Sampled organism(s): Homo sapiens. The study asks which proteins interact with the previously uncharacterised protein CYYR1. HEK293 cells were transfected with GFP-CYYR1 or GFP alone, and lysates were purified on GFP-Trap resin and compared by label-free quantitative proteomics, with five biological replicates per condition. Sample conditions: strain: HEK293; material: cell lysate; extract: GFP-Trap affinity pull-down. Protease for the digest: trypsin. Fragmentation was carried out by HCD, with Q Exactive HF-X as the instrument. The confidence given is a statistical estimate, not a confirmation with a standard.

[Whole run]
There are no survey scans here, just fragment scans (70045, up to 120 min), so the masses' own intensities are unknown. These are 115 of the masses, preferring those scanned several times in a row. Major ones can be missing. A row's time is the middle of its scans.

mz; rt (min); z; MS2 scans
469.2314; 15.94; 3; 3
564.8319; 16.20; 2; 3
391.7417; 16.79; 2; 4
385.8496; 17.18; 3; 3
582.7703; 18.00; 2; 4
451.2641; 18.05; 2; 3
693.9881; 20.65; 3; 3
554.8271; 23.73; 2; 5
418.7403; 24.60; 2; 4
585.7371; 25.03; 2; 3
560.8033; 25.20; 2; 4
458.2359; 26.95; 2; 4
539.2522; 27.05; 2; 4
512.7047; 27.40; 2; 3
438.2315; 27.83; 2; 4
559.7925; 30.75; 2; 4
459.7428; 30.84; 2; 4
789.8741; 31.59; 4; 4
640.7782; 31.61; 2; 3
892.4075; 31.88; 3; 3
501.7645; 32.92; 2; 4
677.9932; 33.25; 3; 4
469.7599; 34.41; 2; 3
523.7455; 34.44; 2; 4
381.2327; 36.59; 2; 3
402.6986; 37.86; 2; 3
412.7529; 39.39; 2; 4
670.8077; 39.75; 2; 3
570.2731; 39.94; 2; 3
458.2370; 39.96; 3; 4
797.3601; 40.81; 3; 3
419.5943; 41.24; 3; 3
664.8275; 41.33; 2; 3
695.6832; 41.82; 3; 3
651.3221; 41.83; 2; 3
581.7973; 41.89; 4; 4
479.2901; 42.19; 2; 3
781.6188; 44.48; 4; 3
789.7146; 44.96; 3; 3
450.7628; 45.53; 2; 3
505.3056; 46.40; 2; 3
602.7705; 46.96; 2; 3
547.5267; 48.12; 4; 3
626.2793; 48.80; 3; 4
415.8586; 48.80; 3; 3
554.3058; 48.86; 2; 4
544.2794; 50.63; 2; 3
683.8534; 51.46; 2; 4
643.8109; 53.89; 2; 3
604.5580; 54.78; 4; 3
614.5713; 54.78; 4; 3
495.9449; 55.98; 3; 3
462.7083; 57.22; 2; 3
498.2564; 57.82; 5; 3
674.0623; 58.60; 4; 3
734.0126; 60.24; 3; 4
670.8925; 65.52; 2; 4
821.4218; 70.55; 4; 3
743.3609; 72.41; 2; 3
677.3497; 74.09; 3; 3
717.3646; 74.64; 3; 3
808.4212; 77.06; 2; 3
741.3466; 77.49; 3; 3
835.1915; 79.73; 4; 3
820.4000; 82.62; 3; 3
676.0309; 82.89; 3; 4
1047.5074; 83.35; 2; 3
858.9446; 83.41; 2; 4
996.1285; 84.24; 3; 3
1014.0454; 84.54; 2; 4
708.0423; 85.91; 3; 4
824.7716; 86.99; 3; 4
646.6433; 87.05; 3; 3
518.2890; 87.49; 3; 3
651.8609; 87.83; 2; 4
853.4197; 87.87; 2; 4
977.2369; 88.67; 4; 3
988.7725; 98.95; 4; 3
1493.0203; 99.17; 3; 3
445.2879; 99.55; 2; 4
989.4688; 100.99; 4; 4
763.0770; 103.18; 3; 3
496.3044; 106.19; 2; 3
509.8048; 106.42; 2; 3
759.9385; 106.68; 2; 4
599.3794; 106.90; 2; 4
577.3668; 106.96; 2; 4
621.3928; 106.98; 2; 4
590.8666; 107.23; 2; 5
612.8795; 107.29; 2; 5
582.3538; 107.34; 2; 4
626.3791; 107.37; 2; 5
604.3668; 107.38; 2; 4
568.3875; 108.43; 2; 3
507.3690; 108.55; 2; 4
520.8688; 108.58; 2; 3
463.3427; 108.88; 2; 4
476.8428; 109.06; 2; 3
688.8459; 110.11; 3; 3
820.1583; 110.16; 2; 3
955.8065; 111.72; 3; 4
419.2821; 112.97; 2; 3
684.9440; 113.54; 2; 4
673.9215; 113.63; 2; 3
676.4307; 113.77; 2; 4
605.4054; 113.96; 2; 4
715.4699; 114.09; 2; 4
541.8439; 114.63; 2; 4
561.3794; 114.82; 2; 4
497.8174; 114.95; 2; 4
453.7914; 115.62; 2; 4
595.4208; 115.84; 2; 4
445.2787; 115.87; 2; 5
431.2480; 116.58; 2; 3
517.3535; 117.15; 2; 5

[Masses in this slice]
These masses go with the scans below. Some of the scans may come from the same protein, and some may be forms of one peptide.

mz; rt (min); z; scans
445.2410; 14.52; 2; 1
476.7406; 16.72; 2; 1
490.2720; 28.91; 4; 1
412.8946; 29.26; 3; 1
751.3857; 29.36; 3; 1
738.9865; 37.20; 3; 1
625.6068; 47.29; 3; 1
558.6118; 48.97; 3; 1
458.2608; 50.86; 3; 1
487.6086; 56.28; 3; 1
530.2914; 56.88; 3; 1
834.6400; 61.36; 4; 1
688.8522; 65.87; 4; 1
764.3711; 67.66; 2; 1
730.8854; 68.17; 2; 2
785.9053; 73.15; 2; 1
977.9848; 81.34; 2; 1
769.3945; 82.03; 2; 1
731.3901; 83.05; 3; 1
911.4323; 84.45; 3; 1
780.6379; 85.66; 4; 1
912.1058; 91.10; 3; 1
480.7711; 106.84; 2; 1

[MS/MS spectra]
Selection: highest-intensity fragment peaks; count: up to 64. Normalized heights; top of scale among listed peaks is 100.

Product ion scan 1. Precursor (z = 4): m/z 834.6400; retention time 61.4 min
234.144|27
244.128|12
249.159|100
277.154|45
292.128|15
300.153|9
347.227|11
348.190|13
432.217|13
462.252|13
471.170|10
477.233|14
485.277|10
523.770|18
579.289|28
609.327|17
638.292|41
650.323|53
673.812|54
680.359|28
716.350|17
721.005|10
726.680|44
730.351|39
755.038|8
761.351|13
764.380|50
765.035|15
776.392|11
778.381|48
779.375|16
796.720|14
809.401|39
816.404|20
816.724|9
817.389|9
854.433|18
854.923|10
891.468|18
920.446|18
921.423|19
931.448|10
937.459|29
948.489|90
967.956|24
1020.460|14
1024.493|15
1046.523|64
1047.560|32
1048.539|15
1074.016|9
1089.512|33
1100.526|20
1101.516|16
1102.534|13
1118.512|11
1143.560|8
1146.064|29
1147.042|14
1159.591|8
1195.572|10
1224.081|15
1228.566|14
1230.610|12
Fragment assignments: y_2+ +SK at 234.144 | y_3+ +I at 347.227 | y_4+ +D at 462.252 | y_5+ +F at 609.327 | y_6+ +A at 680.359 | y_7+ +E at 809.401 | y_8+ +Q at 937.459 | y_9+ +Y at 1100.526 | y_11+ +GA at 1228.566 | y_28+++ at 1020.460 | b_2+ +YL at 277.154 | b_3+ +A at 348.190 | b_4+ +E at 477.233 | b_21++ at 1118.512 | y_8-NH3+ at 920.446 | a_2+ at 249.159 | internal-GAY at 292.128 | internal-AEV at 300.153
Peptide call: YLAEVACGDDRKQTIDNSQGAYQEAFDISK
Confidence: 0.90

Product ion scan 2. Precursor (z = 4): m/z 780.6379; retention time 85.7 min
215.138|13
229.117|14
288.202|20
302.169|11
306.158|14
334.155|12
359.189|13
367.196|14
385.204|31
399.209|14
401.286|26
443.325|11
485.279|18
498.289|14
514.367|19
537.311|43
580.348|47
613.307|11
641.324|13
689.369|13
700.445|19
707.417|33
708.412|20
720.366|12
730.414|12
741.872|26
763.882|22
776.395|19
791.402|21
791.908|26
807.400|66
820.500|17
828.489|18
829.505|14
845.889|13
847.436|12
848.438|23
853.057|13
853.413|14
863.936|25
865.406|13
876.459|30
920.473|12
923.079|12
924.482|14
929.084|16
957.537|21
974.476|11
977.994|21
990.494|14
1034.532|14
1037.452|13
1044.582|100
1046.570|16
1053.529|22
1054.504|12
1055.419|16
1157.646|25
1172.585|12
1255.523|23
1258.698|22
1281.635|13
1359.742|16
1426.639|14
Fragment assignments: y_6+ at 580.348 | y_13++ at 741.872 | y_14++ +V at 791.402 | y_16++ +GL at 876.459 | y_18++ +DL at 990.494 | b_10+ at 1255.523 | y_17-NH3++ at 924.482 | prec-NH3++++ at 776.395 | y_14++ 13C at 791.908
Peptide call: SLFNRMDFEDLGLVVDWDHHLPPPAAK
Confidence: 0.60

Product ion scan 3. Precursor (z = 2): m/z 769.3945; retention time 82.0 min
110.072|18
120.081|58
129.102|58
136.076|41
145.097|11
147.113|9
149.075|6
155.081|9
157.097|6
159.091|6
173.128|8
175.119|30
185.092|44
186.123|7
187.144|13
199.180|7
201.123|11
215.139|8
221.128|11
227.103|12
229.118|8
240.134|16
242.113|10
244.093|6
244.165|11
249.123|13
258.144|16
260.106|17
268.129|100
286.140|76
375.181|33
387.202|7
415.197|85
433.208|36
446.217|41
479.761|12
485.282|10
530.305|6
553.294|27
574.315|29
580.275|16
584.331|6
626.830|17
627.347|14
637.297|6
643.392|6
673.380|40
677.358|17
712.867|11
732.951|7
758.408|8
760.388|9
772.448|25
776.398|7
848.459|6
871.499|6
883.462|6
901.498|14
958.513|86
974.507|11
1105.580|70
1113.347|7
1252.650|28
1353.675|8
Fragment assignments: y_1+ +R at 175.119 | y_3+ +PC at 375.181 | y_4+ +A at 446.217 | y_5+ +K at 574.315 | y_6+ +V at 673.380 | y_7+ +V at 772.448 | y_8+ +E at 901.498 | y_9+ +G at 958.513 | y_9++ at 479.761 | y_10+ +F at 1105.580 | y_10++ at 553.294 | y_11+ +F at 1252.650 | y_11++ at 626.830 | y_12++ +T at 677.358 | y_13++ +A at 712.867 | b_2+ +[Acetyl]-AA at 185.092 | b_3+ +T at 286.140 | b_4+ +F at 433.208 | b_5+ +F at 580.275 | b_6+ +G at 637.297 | b_3-H2O+ at 268.129 | b_4-H2O+ at 415.197 | a_2+ at 157.097 | a_3+ at 258.144 | prec-H2O++ at 760.388 | internal-EV-CO at 201.123 | internal-TF-CO at 221.128 | internal-EV at 229.118 | internal-TF at 249.123 | imm F at 120.081
Peptide call: [Acetyl]-AATFFGEVVKAPCR
Confidence: 0.99
Probably co-isolated: MFHPNVYADGSICLDILQNR, 3+, precursor 769.37. Ions: y_4+ at 530.305 | y_5+ at 643.392 | y_7+ at 871.499 | y_8+ at 974.507

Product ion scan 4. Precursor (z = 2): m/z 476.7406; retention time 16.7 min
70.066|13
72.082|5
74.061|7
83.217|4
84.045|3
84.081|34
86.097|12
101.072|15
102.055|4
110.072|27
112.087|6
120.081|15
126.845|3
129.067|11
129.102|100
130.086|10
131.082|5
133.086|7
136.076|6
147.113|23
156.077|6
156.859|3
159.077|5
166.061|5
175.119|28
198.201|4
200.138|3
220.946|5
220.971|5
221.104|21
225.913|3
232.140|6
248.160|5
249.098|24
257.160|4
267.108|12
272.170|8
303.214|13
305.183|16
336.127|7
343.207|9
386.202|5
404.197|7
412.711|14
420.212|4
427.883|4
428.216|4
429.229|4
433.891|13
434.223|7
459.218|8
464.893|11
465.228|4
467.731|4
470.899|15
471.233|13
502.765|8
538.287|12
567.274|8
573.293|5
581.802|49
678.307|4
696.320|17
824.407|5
Fragment assignments: y_1+ +K at 147.113 | y_2+ +T at 248.160 | y_3+ +G at 305.183 | y_4+ +D at 420.212 | y_5+ +F at 567.274 | y_6+ +E at 696.320 | y_7+ +K at 824.407 | y_7++ at 412.711 | b_2+ +GA at 129.067 | b_3+ +K at 257.160 | b_4+ +E at 386.202 | y_1-H2O+ at 129.102 | y_1-NH3+ at 130.086 | y_6-H2O+ at 678.307 | y_7-NH3++ at 404.197 | a_2+ at 101.072 | prec-H2O++ at 467.731 | imm T at 74.061 | imm E-H2O at 84.045 | imm K-NH3 at 84.081 | imm E at 102.055 | imm F at 120.081
Peptide call: GAKEFDGTK
Confidence: 0.99

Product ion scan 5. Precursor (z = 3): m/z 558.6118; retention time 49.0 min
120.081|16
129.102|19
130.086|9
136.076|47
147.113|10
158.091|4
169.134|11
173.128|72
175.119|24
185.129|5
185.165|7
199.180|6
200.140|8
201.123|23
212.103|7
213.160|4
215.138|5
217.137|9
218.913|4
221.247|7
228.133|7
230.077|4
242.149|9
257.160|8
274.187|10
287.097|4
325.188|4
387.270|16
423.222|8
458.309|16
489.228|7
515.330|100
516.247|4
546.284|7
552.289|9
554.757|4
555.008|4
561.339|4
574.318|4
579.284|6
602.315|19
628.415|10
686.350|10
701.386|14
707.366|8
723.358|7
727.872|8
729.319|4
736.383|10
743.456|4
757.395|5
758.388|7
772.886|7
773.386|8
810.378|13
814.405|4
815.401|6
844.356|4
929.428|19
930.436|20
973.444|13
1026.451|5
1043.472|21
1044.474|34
Fragment assignments: y_1+ +K at 147.113 | y_3+ +FE at 423.222 | y_6+ +GQV at 707.366 | y_7+ +C at 810.378 | y_8+ +Y at 973.444 | b_5+ at 489.228 | b_6+ +I at 602.315 | b_7+ +V at 701.386 | y_1-H2O+ at 129.102 | y_1-NH3+ at 130.086 | a_6+ at 574.318 | imm F at 120.081 | imm Y at 136.076
Peptide call: KSSGEIVYCGQVFEK
Confidence: 0.99

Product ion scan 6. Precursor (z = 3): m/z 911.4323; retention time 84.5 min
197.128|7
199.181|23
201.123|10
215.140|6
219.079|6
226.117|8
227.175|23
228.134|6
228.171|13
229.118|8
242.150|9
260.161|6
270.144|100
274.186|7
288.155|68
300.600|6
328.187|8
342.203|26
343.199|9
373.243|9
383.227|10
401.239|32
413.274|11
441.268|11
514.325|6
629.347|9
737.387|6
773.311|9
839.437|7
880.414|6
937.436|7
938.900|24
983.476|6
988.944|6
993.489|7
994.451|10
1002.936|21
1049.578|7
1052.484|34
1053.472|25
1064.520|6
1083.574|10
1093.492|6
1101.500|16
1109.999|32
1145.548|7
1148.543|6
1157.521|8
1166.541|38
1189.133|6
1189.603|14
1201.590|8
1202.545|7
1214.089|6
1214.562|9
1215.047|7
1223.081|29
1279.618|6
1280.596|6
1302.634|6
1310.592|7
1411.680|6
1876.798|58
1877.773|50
Fragment assignments: y_2+ +VR at 274.186 | y_16+ at 1876.798 | y_16++ at 938.900 | y_17++ +K at 1002.936 | y_18++ +V at 1052.484 | y_19++ +D at 1109.999 | y_20++ +L at 1166.541 | y_21++ +L at 1223.081 | b_3+ +SSI at 288.155 | b_4+ +L at 401.239 | b_5+ +L at 514.325 | b_6+ +D at 629.347 | b_23++ at 1279.618 | y_20-H2O++ at 1157.521 | y_21-H2O++ at 1214.089 | y_21-NH3++ at 1214.562 | b_3-H2O+ at 270.144 | b_4-H2O+ at 383.227 | a_3+ at 260.161 | internal-IL-CO at 199.181 | internal-SI at 201.123 | internal-M[Oxidation]A at 219.079 | internal-IL at 227.175 | internal-VK at 228.171 | internal-LD at 229.118 | internal-QL at 242.150 | internal-LDV at 328.187 | internal-LLD at 342.203 | internal-DVK at 343.199
Peptide call: SSILLDVKPWDDET[Dehydrated]DM[Oxidation]AQLEACVR
Confidence: 0.10
Other candidates: SSILLDVKPWDDE[Dehydrated]TDM[Oxidation]AQLEACVR - 0.05; SSILLDVKPWDDETDM[Oxidation]AQLE[Dehydrated]ACVR - 0.05; SSILLDVKPWD[Dehydrated]DETDM[Oxidation]AQLEACVR - 0.05
Same sequence; the site is what is uncertain.

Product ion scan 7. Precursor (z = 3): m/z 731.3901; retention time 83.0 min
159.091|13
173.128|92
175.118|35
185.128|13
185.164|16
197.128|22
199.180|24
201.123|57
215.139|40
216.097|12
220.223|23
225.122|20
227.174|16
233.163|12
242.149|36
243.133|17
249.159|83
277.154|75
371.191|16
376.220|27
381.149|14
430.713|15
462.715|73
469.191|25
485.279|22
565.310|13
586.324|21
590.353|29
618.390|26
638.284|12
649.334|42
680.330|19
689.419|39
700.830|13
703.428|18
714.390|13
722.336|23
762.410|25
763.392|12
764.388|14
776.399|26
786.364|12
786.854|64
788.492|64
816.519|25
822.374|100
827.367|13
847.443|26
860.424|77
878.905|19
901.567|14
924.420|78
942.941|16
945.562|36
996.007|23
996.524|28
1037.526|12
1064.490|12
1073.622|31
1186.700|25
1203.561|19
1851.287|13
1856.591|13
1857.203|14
Fragment assignments: y_7+ at 649.334 | y_8+ +L at 762.410 | y_19++ at 996.007 | b_2+ +TV at 201.123 | b_11+ at 1203.561 | b_7-H2O++ at 371.191 | b_14-NH3++ at 763.392 | a_2+ at 173.128
Peptide call: TVMVGDRLDTDILLGATCGLK with an M+1 precursor
Confidence: 0.55

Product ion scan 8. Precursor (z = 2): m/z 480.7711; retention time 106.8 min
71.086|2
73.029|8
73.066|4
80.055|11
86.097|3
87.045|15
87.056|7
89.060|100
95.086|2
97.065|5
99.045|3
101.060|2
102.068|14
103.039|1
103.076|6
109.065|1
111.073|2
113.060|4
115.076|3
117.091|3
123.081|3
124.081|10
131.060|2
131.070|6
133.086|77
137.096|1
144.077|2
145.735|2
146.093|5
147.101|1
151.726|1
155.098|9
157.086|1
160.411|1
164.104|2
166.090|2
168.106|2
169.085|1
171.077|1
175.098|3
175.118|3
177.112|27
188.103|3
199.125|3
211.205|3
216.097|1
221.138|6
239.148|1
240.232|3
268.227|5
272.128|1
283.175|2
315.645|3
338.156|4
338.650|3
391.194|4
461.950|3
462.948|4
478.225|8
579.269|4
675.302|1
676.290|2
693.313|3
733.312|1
Fragment assignments: y_1+ +R at 175.118 | y_3+ +SE at 391.194 | y_4+ +S at 478.225 | y_5+ +T at 579.269 | y_6+ +N at 693.313 | b_1+ +[Myristoyl]-G at 268.227 | y_6-H2O+ at 675.302 | y_6-NH3+ at 676.290 | y_6-H2O++ at 338.156 | y_6-NH3++ at 338.650 | a_1+ at 240.232 | imm N at 87.056
Peptide call: [Myristoyl]-GNTSSER
Confidence: 0.40

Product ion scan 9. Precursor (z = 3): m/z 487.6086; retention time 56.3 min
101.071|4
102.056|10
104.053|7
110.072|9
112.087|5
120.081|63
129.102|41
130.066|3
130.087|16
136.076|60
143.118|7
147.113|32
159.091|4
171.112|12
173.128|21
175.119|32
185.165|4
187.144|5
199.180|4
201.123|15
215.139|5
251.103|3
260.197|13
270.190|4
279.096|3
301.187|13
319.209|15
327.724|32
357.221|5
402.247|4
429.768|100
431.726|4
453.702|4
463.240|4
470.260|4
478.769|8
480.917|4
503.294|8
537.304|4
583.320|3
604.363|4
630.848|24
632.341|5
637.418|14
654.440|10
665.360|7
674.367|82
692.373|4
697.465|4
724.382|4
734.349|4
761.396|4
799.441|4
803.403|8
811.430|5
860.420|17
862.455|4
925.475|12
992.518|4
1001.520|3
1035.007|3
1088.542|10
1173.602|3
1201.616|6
Fragment assignments: y_1+ +K at 147.113 | y_2+ +L at 260.197 | y_4+ +NY at 537.304 | y_10++ at 630.848 | y_11++ +S at 674.367 | b_2+ +IS at 201.123 | b_10+ at 1201.616 | y_1-H2O+ at 129.102 | y_1-NH3+ at 130.087 | y_11-H2O++ at 665.360 | a_2+ at 173.128 | internal-SLR at 357.221 | imm E at 102.056 | imm R-NH3 at 112.087 | imm Y at 136.076
Peptide call: ISLRPEVENYLK
Confidence: 0.90

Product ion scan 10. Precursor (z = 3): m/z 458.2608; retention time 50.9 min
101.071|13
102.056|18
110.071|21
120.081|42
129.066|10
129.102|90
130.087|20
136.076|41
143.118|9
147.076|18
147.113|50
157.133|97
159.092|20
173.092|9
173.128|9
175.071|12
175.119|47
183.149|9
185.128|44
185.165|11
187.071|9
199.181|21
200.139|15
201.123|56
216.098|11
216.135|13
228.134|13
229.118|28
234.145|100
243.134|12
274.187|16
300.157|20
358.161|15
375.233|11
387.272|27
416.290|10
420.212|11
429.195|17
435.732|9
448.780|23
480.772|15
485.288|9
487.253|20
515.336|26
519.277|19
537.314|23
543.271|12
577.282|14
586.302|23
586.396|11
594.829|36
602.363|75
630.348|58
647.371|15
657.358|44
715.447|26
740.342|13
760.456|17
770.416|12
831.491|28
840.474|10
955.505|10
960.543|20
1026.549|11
Fragment assignments: y_1+ +K at 147.113 | y_2+ +S at 234.145 | y_4+ +AD at 420.212 | y_5+ +V at 519.277 | y_6+ +K at 647.371 | y_7+ +L at 760.456 | y_8+ +A at 831.491 | y_9+ +E at 960.543 | y_9++ at 480.772 | y_10++ +L at 537.314 | y_11++ +D at 594.829 | y_12++ +A at 630.348 | b_2+ +LA at 185.128 | b_3+ +D at 300.157 | y_1-H2O+ at 129.102 | y_1-NH3+ at 130.087 | y_2-H2O+ at 216.135 | a_2+ at 157.133 | internal-DLE at 358.161 | internal-ADLE at 429.195 | imm E at 102.056
Peptide call: LADLEALKVADSK
Confidence: 0.99

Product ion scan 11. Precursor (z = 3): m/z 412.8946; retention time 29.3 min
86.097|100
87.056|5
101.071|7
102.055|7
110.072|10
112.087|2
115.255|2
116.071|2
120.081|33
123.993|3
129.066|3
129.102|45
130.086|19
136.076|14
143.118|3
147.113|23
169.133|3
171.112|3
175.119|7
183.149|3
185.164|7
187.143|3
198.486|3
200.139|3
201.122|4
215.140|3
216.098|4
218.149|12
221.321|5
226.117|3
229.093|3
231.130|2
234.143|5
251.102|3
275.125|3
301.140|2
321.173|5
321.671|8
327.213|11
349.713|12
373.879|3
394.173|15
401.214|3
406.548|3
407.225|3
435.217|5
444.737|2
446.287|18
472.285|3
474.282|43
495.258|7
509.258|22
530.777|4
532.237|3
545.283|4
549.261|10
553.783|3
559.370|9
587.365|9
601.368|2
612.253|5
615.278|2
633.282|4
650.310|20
Fragment assignments: y_1+ +K at 147.113 | y_2+ +S at 234.143 | y_3+ +S at 321.173 | y_4+ +N at 435.217 | y_5+ +N at 549.261 | y_6+ +T at 650.310 | b_3+ +RLG at 327.213 | b_4+ +F at 474.282 | b_5+ +I at 587.365 | y_1-H2O+ at 129.102 | y_1-NH3+ at 130.086 | y_5-NH3+ at 532.237 | y_6-NH3+ at 633.282 | a_4+ at 446.287 | a_5+ at 559.370 | internal-LG-CO at 143.118 | internal-LG at 171.112 | internal-IT-CO at 187.143 | internal-IT at 215.140 | internal-TN at 216.098 | internal-NN at 229.093 | imm L/I at 86.097 | imm N at 87.056 | imm R-NH3 at 112.087 | imm F at 120.081
Peptide call: RLGFITNNSSK
Confidence: 0.99

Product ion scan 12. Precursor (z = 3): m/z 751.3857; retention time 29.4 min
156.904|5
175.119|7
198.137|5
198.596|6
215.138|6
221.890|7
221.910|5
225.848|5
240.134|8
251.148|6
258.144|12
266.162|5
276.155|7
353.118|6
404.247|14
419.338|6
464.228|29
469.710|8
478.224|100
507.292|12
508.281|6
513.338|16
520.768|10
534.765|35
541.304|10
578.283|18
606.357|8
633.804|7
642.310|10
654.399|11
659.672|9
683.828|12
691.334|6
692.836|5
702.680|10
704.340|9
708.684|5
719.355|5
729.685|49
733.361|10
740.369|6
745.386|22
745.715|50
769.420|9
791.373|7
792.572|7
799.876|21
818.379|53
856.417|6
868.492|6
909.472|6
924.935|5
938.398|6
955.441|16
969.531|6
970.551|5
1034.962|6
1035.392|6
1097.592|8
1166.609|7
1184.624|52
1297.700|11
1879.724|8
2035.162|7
Fragment assignments: y_2+ +EK at 276.155 | y_3+ +K at 404.247 | y_4+ +H at 541.304 | y_5+ +I at 654.399 | y_6+ +D at 769.420 | y_7+ +V at 868.492 | y_8+ +T at 969.531 | y_9+ +Q at 1097.592 | y_10+ +S at 1184.624 | y_11+ +I at 1297.700 | b_6+ at 704.340 | b_7+ +N at 818.379 | b_8+ +H at 955.441 | b_8++ at 478.224 | b_9++ +I at 534.765 | b_10++ +S at 578.283 | b_11++ +Q at 642.310 | b_12++ +T at 692.836 | b_14++ +VD at 799.876 | b_15++ +I at 856.417 | y_2-H2O+ at 258.144 | y_10-H2O+ at 1166.609 | y_16-H2O++ at 909.472 | b_8-NH3+ at 938.398 | b_8-NH3++ at 469.710 | b_11-NH3++ at 633.804 | b_12-H2O++ at 683.828 | b_13-H2O++ at 733.361 | b_14-NH3++ at 791.373 | prec-H2O+++ at 745.386 | prec-NH3+++ at 745.715 | internal-HI at 251.148 | internal-HK at 266.162
Peptide call: RMESSINHISQTVDIHKEK
Confidence: 0.99

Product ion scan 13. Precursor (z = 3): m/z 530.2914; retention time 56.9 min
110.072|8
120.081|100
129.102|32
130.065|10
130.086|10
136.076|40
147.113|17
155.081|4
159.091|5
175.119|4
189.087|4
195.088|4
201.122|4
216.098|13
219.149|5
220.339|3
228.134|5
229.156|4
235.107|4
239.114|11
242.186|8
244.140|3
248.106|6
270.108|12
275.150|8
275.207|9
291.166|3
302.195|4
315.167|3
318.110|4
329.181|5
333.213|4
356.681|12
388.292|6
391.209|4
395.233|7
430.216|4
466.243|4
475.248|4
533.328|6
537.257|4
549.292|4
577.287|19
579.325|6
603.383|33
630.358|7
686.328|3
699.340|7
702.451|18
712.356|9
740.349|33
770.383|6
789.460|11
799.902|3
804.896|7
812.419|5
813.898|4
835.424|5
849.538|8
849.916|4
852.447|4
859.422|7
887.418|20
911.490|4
Fragment assignments: y_1+ +K at 147.113 | y_2+ +K at 275.207 | y_3+ +L at 388.292 | y_5+ +SQ at 603.383 | y_5++ at 302.195 | y_6+ +V at 702.451 | b_2+ +SR at 244.140 | b_3+ +F at 391.209 | b_4+ +W at 577.287 | b_5+ +Y at 740.349 | b_6+ +F at 887.418 | y_1-H2O+ at 129.102 | y_1-NH3+ at 130.086 | a_4+ at 549.292 | a_5+ at 712.356 | a_6+ at 859.422 | internal-SQ at 216.098 | internal-LK at 242.186 | internal-VSQ at 315.167 | internal-SQL at 329.181 | imm F at 120.081 | imm Y at 136.076 | imm W at 159.091
Peptide call: SRFWYFVSQLKK
Confidence: 0.99

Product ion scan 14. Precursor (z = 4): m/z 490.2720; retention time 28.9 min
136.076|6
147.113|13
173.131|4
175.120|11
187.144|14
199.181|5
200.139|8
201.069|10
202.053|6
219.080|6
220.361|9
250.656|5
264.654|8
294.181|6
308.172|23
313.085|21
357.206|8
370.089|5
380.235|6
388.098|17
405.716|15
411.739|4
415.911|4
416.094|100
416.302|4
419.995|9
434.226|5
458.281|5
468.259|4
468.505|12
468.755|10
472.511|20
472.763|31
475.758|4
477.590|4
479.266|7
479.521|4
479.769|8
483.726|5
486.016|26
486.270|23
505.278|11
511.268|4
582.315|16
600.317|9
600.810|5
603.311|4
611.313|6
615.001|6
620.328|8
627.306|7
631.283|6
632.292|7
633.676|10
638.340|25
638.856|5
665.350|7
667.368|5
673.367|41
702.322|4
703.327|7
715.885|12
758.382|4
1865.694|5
Fragment assignments: none made
Peptide call: none found

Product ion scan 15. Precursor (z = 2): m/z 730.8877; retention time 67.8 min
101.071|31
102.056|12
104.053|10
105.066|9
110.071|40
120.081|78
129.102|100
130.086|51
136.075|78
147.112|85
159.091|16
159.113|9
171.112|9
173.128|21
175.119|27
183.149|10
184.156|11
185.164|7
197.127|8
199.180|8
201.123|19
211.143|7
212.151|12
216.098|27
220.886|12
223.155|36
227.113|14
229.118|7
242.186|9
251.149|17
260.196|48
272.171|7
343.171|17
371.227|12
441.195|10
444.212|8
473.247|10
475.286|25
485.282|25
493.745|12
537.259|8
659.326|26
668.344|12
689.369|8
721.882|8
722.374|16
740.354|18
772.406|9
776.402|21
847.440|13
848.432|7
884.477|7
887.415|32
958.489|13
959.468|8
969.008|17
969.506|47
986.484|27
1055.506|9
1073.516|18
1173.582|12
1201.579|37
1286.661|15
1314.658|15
Relative to scan 13, this peptide measures about 128.09 Da lighter. The peaks in common include that scan's b_5+, b_6+ and y_1+. Shifted by that mass: that scan's y_3+ to 260.196 (y_2+ here), y_5+ to 475.286 (y_4+ here).
Fragment assignments: y_1+ +K at 147.112 | y_2+ +L at 260.196 | y_4+ +SQ at 475.286 | y_7+ +YFV at 884.477 | b_5+ at 740.354 | b_6+ +F at 887.415 | b_6++ at 444.212 | b_7+ +V at 986.484 | b_7++ at 493.745 | b_8+ +S at 1073.516 | b_8++ at 537.259 | b_9+ +Q at 1201.579 | b_10+ +L at 1314.658 | y_1-H2O+ at 129.102 | y_1-NH3+ at 130.086 | y_2-H2O+ at 242.186 | y_3-NH3+ at 371.227 | b_2-NH3+ at 227.113 | b_8-H2O+ at 1055.506 | a_7+ at 958.489 | a_9+ at 1173.582 | a_10+ at 1286.661 | prec-H2O++ at 721.882 | prec-NH3++ at 722.374 | internal-SQ at 216.098 | imm Q at 101.071 | imm F at 120.081 | imm Y at 136.075 | imm W at 159.091
Peptide call: SRFWYFVSQLK
Confidence: 0.99

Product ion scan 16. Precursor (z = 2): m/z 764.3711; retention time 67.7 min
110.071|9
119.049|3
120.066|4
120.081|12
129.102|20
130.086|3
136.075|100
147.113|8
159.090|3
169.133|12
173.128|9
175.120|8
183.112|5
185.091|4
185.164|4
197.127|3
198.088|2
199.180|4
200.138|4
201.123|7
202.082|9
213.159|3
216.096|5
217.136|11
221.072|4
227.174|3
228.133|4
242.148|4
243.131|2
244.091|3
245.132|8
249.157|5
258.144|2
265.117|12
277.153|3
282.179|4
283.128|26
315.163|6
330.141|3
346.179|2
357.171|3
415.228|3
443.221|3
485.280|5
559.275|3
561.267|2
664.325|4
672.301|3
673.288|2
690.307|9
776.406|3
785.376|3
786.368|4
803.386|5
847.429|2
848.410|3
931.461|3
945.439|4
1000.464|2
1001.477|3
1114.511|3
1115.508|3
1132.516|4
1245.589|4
Fragment assignments: y_1+ +T at 120.066 | y_2+ +Y at 283.128 | b_2+ +LM at 245.132 | b_3+ +T at 346.179 | b_5+ +TN at 561.267 | b_6+ +E at 690.307 | b_7+ +I at 803.386 | b_8+ +Q at 931.461 | b_10+ +SN at 1132.516 | y_2-H2O+ at 265.117 | b_6-H2O+ at 672.301 | b_6-NH3+ at 673.288 | b_7-H2O+ at 785.376 | b_7-NH3+ at 786.368 | b_9-H2O+ at 1000.464 | b_9-NH3+ at 1001.477 | b_10-H2O+ at 1114.511 | b_10-NH3+ at 1115.508 | a_2+ at 217.136 | internal-TN-H2O at 198.088 | internal-NI-CO at 200.138 | internal-SN at 202.082 | internal-TN at 216.096 | internal-NI at 228.133 | internal-IQ at 242.148 | internal-EI at 243.131 | internal-NE at 244.091 | internal-IY-CO at 249.157 | internal-IY at 277.153 | internal-SNI at 315.163 | internal-QSN at 330.141 | internal-IQSN at 443.221 | imm Y at 136.075
Peptide call: LMTTNEIQSNIYT
Confidence: 0.99

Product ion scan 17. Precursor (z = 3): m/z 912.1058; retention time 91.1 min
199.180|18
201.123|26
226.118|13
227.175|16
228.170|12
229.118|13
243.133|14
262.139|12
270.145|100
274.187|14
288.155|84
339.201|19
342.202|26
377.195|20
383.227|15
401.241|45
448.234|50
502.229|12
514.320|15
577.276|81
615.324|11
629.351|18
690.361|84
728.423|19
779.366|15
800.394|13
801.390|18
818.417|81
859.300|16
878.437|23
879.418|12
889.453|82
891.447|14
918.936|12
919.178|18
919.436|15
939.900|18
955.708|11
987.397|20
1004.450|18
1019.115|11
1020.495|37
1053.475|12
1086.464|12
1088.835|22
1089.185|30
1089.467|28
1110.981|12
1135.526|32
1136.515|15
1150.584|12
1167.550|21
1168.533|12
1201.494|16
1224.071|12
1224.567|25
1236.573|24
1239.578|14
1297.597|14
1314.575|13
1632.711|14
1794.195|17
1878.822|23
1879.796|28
Fragment assignments: y_2+ +VR at 274.187 | y_3+ +C at 377.195 | y_4+ +A at 448.234 | y_5+ +E at 577.276 | y_6+ +L at 690.361 | y_7+ +Q at 818.417 | y_8+ +A at 889.453 | y_9+ +M at 1020.495 | y_10+ +D at 1135.526 | y_11+ +T at 1236.573 | y_16+ at 1878.822 | y_16++ at 939.900 | y_18++ +VK at 1053.475 | y_19++ +D at 1110.981 | y_20++ +L at 1167.550 | y_21++ +L at 1224.071 | b_3+ +SSI at 288.155 | b_4+ +L at 401.241 | b_5+ +L at 514.320 | b_6+ +D at 629.351 | b_7+ +V at 728.423 | b_14++ at 800.394 | y_7-NH3+ at 801.390 | y_9-NH3++ at 502.229 | b_3-H2O+ at 270.145 | b_4-H2O+ at 383.227 | internal-IL-CO at 199.180 | internal-SI at 201.123 | internal-IL at 227.175 | internal-VK at 228.170 | internal-LD at 229.118 | internal-LE at 243.133 | internal-LLD at 342.202 | y_21++ 13C at 1224.567
Peptide call: SSILLDVKPWDDETDMAQLEACVR
Confidence: 0.99

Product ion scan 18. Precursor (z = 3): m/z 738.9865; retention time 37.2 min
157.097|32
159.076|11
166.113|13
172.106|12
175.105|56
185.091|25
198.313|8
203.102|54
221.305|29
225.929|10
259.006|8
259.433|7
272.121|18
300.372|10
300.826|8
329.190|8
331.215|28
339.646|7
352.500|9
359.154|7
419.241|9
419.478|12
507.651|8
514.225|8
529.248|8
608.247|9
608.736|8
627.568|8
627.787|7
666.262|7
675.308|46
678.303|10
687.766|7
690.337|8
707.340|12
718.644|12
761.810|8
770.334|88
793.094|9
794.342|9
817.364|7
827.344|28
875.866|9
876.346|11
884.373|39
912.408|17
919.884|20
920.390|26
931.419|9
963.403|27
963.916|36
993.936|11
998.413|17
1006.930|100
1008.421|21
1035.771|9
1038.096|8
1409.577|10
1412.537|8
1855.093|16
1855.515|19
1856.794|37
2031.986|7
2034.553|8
Fragment assignments: y_2+ +RR at 331.215 | y_2++ at 166.113 | y_5+ +ECD at 678.303 | y_5++ at 339.646 | y_9++ at 608.247 | y_12++ +PNL at 770.334 | y_13++ +N at 827.344 | y_14++ +N at 884.373 | y_15++ +A at 919.884 | y_16++ +S at 963.403 | y_17++ +S at 1006.930 | b_2+ +TT at 203.102 | y_12-NH3++ at 761.810 | y_14-NH3++ at 875.866 | y_17-NH3++ at 998.413 | b_2-H2O+ at 185.091 | b_3-H2O+ at 272.121 | b_4-H2O+ at 359.154 | a_2+ at 175.105 | internal-SA at 159.076 | y_15++ 13C at 920.390
Peptide call: TTSSANNPNLMYQDECDRR
Confidence: 0.99

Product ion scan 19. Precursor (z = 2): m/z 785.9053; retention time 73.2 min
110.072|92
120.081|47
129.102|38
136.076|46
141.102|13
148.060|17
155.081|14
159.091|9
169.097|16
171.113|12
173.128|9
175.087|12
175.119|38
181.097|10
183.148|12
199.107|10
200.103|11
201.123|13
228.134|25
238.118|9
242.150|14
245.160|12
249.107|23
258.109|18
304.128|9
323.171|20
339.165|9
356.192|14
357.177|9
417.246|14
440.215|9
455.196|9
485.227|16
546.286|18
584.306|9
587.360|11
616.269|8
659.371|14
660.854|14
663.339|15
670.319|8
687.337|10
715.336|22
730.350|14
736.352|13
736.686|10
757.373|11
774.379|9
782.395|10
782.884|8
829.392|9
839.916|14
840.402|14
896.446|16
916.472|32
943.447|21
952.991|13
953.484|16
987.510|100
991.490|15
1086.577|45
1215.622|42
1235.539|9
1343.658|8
Fragment assignments: y_1+ +R at 175.119 | y_3+ +LE at 417.246 | y_4+ +E at 546.286 | y_5+ +L at 659.371 | y_7+ +EQ at 916.472 | y_8+ +A at 987.510 | y_9+ +V at 1086.577 | y_10+ +E at 1215.622 | b_3+ +GGL at 228.134 | b_4+ +Q at 356.192 | b_6+ +EV at 584.306 | y_11-H2O++ at 663.339 | b_4-NH3+ at 339.165 | internal-QEV at 357.177
Peptide call: GGLQEVAEQLELER
Confidence: 0.99

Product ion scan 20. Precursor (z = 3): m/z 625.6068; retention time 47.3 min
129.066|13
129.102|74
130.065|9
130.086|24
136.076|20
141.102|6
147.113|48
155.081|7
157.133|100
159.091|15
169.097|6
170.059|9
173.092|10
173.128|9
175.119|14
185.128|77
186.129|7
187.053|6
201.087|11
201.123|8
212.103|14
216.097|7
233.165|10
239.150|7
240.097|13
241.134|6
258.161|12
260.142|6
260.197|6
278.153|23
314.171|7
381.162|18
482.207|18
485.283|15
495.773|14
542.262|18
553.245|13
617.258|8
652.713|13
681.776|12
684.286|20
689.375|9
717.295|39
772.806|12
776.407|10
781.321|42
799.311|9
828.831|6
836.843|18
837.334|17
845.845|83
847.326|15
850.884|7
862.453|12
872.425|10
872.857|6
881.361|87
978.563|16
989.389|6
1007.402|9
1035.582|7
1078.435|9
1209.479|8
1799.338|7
Fragment assignments: y_1+ +K at 147.113 | y_2+ +M at 278.153 | y_3+ +C at 381.162 | y_4+ +T at 482.207 | y_5+ +A at 553.245 | y_6+ +M at 684.286 | y_7+ +D at 799.311 | y_10++ +RYD at 617.258 | y_11++ +E at 681.776 | y_12++ +A at 717.295 | y_13++ +Q at 781.321 | y_14++ +E at 845.845 | y_15++ +A at 881.361 | b_2+ +LA at 185.128 | b_3+ +E at 314.171 | y_1-H2O+ at 129.102 | y_1-NH3+ at 130.086 | y_2-H2O+ at 260.142 | y_13-NH3++ at 772.806 | y_14-H2O++ at 836.843 | y_14-NH3++ at 837.334 | y_15-NH3++ at 872.857 | a_2+ at 157.133 | internal-AT-H2O at 155.081 | internal-AT at 173.092 | internal-AE at 201.087 | imm Y at 136.076
Peptide call: LAEQAERYDDMATCMK
Confidence: 0.99

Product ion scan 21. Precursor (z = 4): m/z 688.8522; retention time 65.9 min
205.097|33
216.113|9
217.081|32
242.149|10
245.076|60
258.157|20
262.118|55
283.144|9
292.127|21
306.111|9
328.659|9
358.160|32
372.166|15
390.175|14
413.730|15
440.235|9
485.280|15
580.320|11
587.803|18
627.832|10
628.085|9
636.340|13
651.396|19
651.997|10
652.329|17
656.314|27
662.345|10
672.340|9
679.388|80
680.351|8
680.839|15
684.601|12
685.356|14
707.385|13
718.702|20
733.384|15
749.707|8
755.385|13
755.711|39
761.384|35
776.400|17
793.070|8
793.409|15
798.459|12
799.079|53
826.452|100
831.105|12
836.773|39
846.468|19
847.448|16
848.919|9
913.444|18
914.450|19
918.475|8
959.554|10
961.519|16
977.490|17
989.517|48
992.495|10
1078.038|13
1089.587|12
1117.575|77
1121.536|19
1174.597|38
Fragment assignments: y_3+ +HQR at 440.235 | y_5+ +SE at 656.314 | y_5++ at 328.659 | y_14++ at 848.919 | y_15++ +E at 913.444 | y_16++ +K at 977.490 | y_16+++ at 651.997 | y_18+++ +TV at 718.702 | y_19+++ +Q at 761.384 | y_20+++ +L at 799.079 | y_21+++ +I at 836.773 | y_21++++ at 627.832 | b_2+ +DE at 245.076 | b_3+ +I at 358.160 | b_17++ at 992.495 | a_2+ at 217.081 | prec-NH3++++ at 684.601 | internal-QSRL at 485.280 | y_21++++ 13C at 628.085 | y_16+++ 13C at 652.329
Peptide call: DEILQTVKEEQSRLEQGLSEHQR
Confidence: 0.90

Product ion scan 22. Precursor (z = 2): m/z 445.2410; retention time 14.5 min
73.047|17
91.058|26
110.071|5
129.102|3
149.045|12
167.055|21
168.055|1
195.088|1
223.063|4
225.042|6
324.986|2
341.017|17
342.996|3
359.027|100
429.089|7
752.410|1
Fragment assignments: y_7+ at 752.410 | b_2+ +HG at 195.088 | imm H at 110.071
Peptide call: HGGHKTPR
Confidence: 0.90

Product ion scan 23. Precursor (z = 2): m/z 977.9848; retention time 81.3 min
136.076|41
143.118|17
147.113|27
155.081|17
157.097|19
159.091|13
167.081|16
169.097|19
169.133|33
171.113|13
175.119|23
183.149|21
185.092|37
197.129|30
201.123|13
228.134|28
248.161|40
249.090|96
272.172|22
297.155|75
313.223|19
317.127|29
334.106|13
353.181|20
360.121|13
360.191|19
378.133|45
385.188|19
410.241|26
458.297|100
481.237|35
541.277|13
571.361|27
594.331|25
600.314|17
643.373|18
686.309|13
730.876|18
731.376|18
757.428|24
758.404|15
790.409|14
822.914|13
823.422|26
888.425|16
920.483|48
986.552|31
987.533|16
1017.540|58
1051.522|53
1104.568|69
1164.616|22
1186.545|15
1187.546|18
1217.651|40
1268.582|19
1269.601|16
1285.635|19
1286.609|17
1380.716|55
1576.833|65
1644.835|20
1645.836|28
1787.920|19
Fragment assignments: y_1+ +R at 175.119 | y_2+ +P at 272.172 | y_5+ +SVL at 571.361 | y_8+ +SFD at 920.483 | y_9+ +P at 1017.540 | y_10+ +S at 1104.568 | y_11+ +L at 1217.651 | y_12+ +Y at 1380.716 | y_14+ +PV at 1576.833 | b_2+ +M[Oxidation]T at 249.090 | b_3+ +E at 378.133 | b_11+ at 1268.582 | b_2-CH4SO+ at 185.092 | b_3-H2O+ at 360.121 | internal-PVY at 360.191 | imm Y at 136.076
Peptide call: M[Oxidation]TEPVYLSPSFDSVLPR with an M+1 precursor
Confidence: 0.99

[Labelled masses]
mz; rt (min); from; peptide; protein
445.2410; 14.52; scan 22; HGGHKTPR; PRKAB1
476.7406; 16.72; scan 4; GAKEFDGTK; NSUN6
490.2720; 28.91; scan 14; unlabelled; -
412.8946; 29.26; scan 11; RLGFITNNSSK; PGP
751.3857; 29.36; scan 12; RMESSINHISQTVDIHKEK; ABI1 (or a close relative)
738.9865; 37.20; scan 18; TTSSANNPNLMYQDECDRR; DDX17
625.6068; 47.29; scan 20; LAEQAERYDDMATCMK; YWHAQ
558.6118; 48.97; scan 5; KSSGEIVYCGQVFEK; RPL18A
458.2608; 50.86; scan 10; LADLEALKVADSK; RNASEH2A
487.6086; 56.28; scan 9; ISLRPEVENYLK; NSUN6
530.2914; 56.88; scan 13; SRFWYFVSQLKK; RPL18A
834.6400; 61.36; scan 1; YLAEVACGDDRKQTIDNSQGAYQEAFDISK; YWHAQ
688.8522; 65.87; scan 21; DEILQTVKEEQSRLEQGLSEHQR; LRSAM1
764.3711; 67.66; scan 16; LMTTNEIQSNIYT; PSMG1
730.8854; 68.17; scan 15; SRFWYFVSQLK; RPL18A
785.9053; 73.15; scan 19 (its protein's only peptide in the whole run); GGLQEVAEQLELER; CNOT7 (rests on one peptide)
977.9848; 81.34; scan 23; M[Oxidation]TEPVYLSPSFDSVLPR with an M+1 precursor; NSUN6
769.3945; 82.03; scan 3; [Acetyl]-AATFFGEVVKAPCR; PSMG1
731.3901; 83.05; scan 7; TVMVGDRLDTDILLGATCGLK with an M+1 precursor (uncertain); PGP, if the peptide is right
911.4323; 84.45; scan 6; SSILLDVKPWDDET[Dehydrated]DM[Oxidation]AQLEACVR (only a guess); EEF1D, if the peptide is right
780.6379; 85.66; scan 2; SLFNRMDFEDLGLVVDWDHHLPPPAAK (uncertain); RNF181, if the peptide is right
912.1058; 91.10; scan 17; SSILLDVKPWDDETDMAQLEACVR; EEF1D
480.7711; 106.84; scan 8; [Myristoyl]-GNTSSER (only a guess); PRKAB1, if the peptide is right

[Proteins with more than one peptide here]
- Scans 1 and 20: 2 peptides of 14-3-3 protein theta (YWHAQ, P27348). These scans cover residues 12-27 and 128-157 of its 245 residues.
- Scans 3 and 16: 2 peptides of Proteasome assembly chaperone 1 (PSMG1, O95456). These scans cover residues 2-15 and 276-288 of its 288 residues.
- Scans 4, 9 and 23: 3 peptides of tRNA (cytosine(72)-C(5))-methyltransferase NSUN6 (NSUN6, Q8TEA1). These scans cover residues 7-18, 161-169 and 198-214 of its 469 residues.
- Scans 5, 13 and 15: 3 peptides of Large ribosomal subunit protein eL20 (RPL18A, Q02543). These scans cover residues 42-53 and 56-70 of its 176 residues.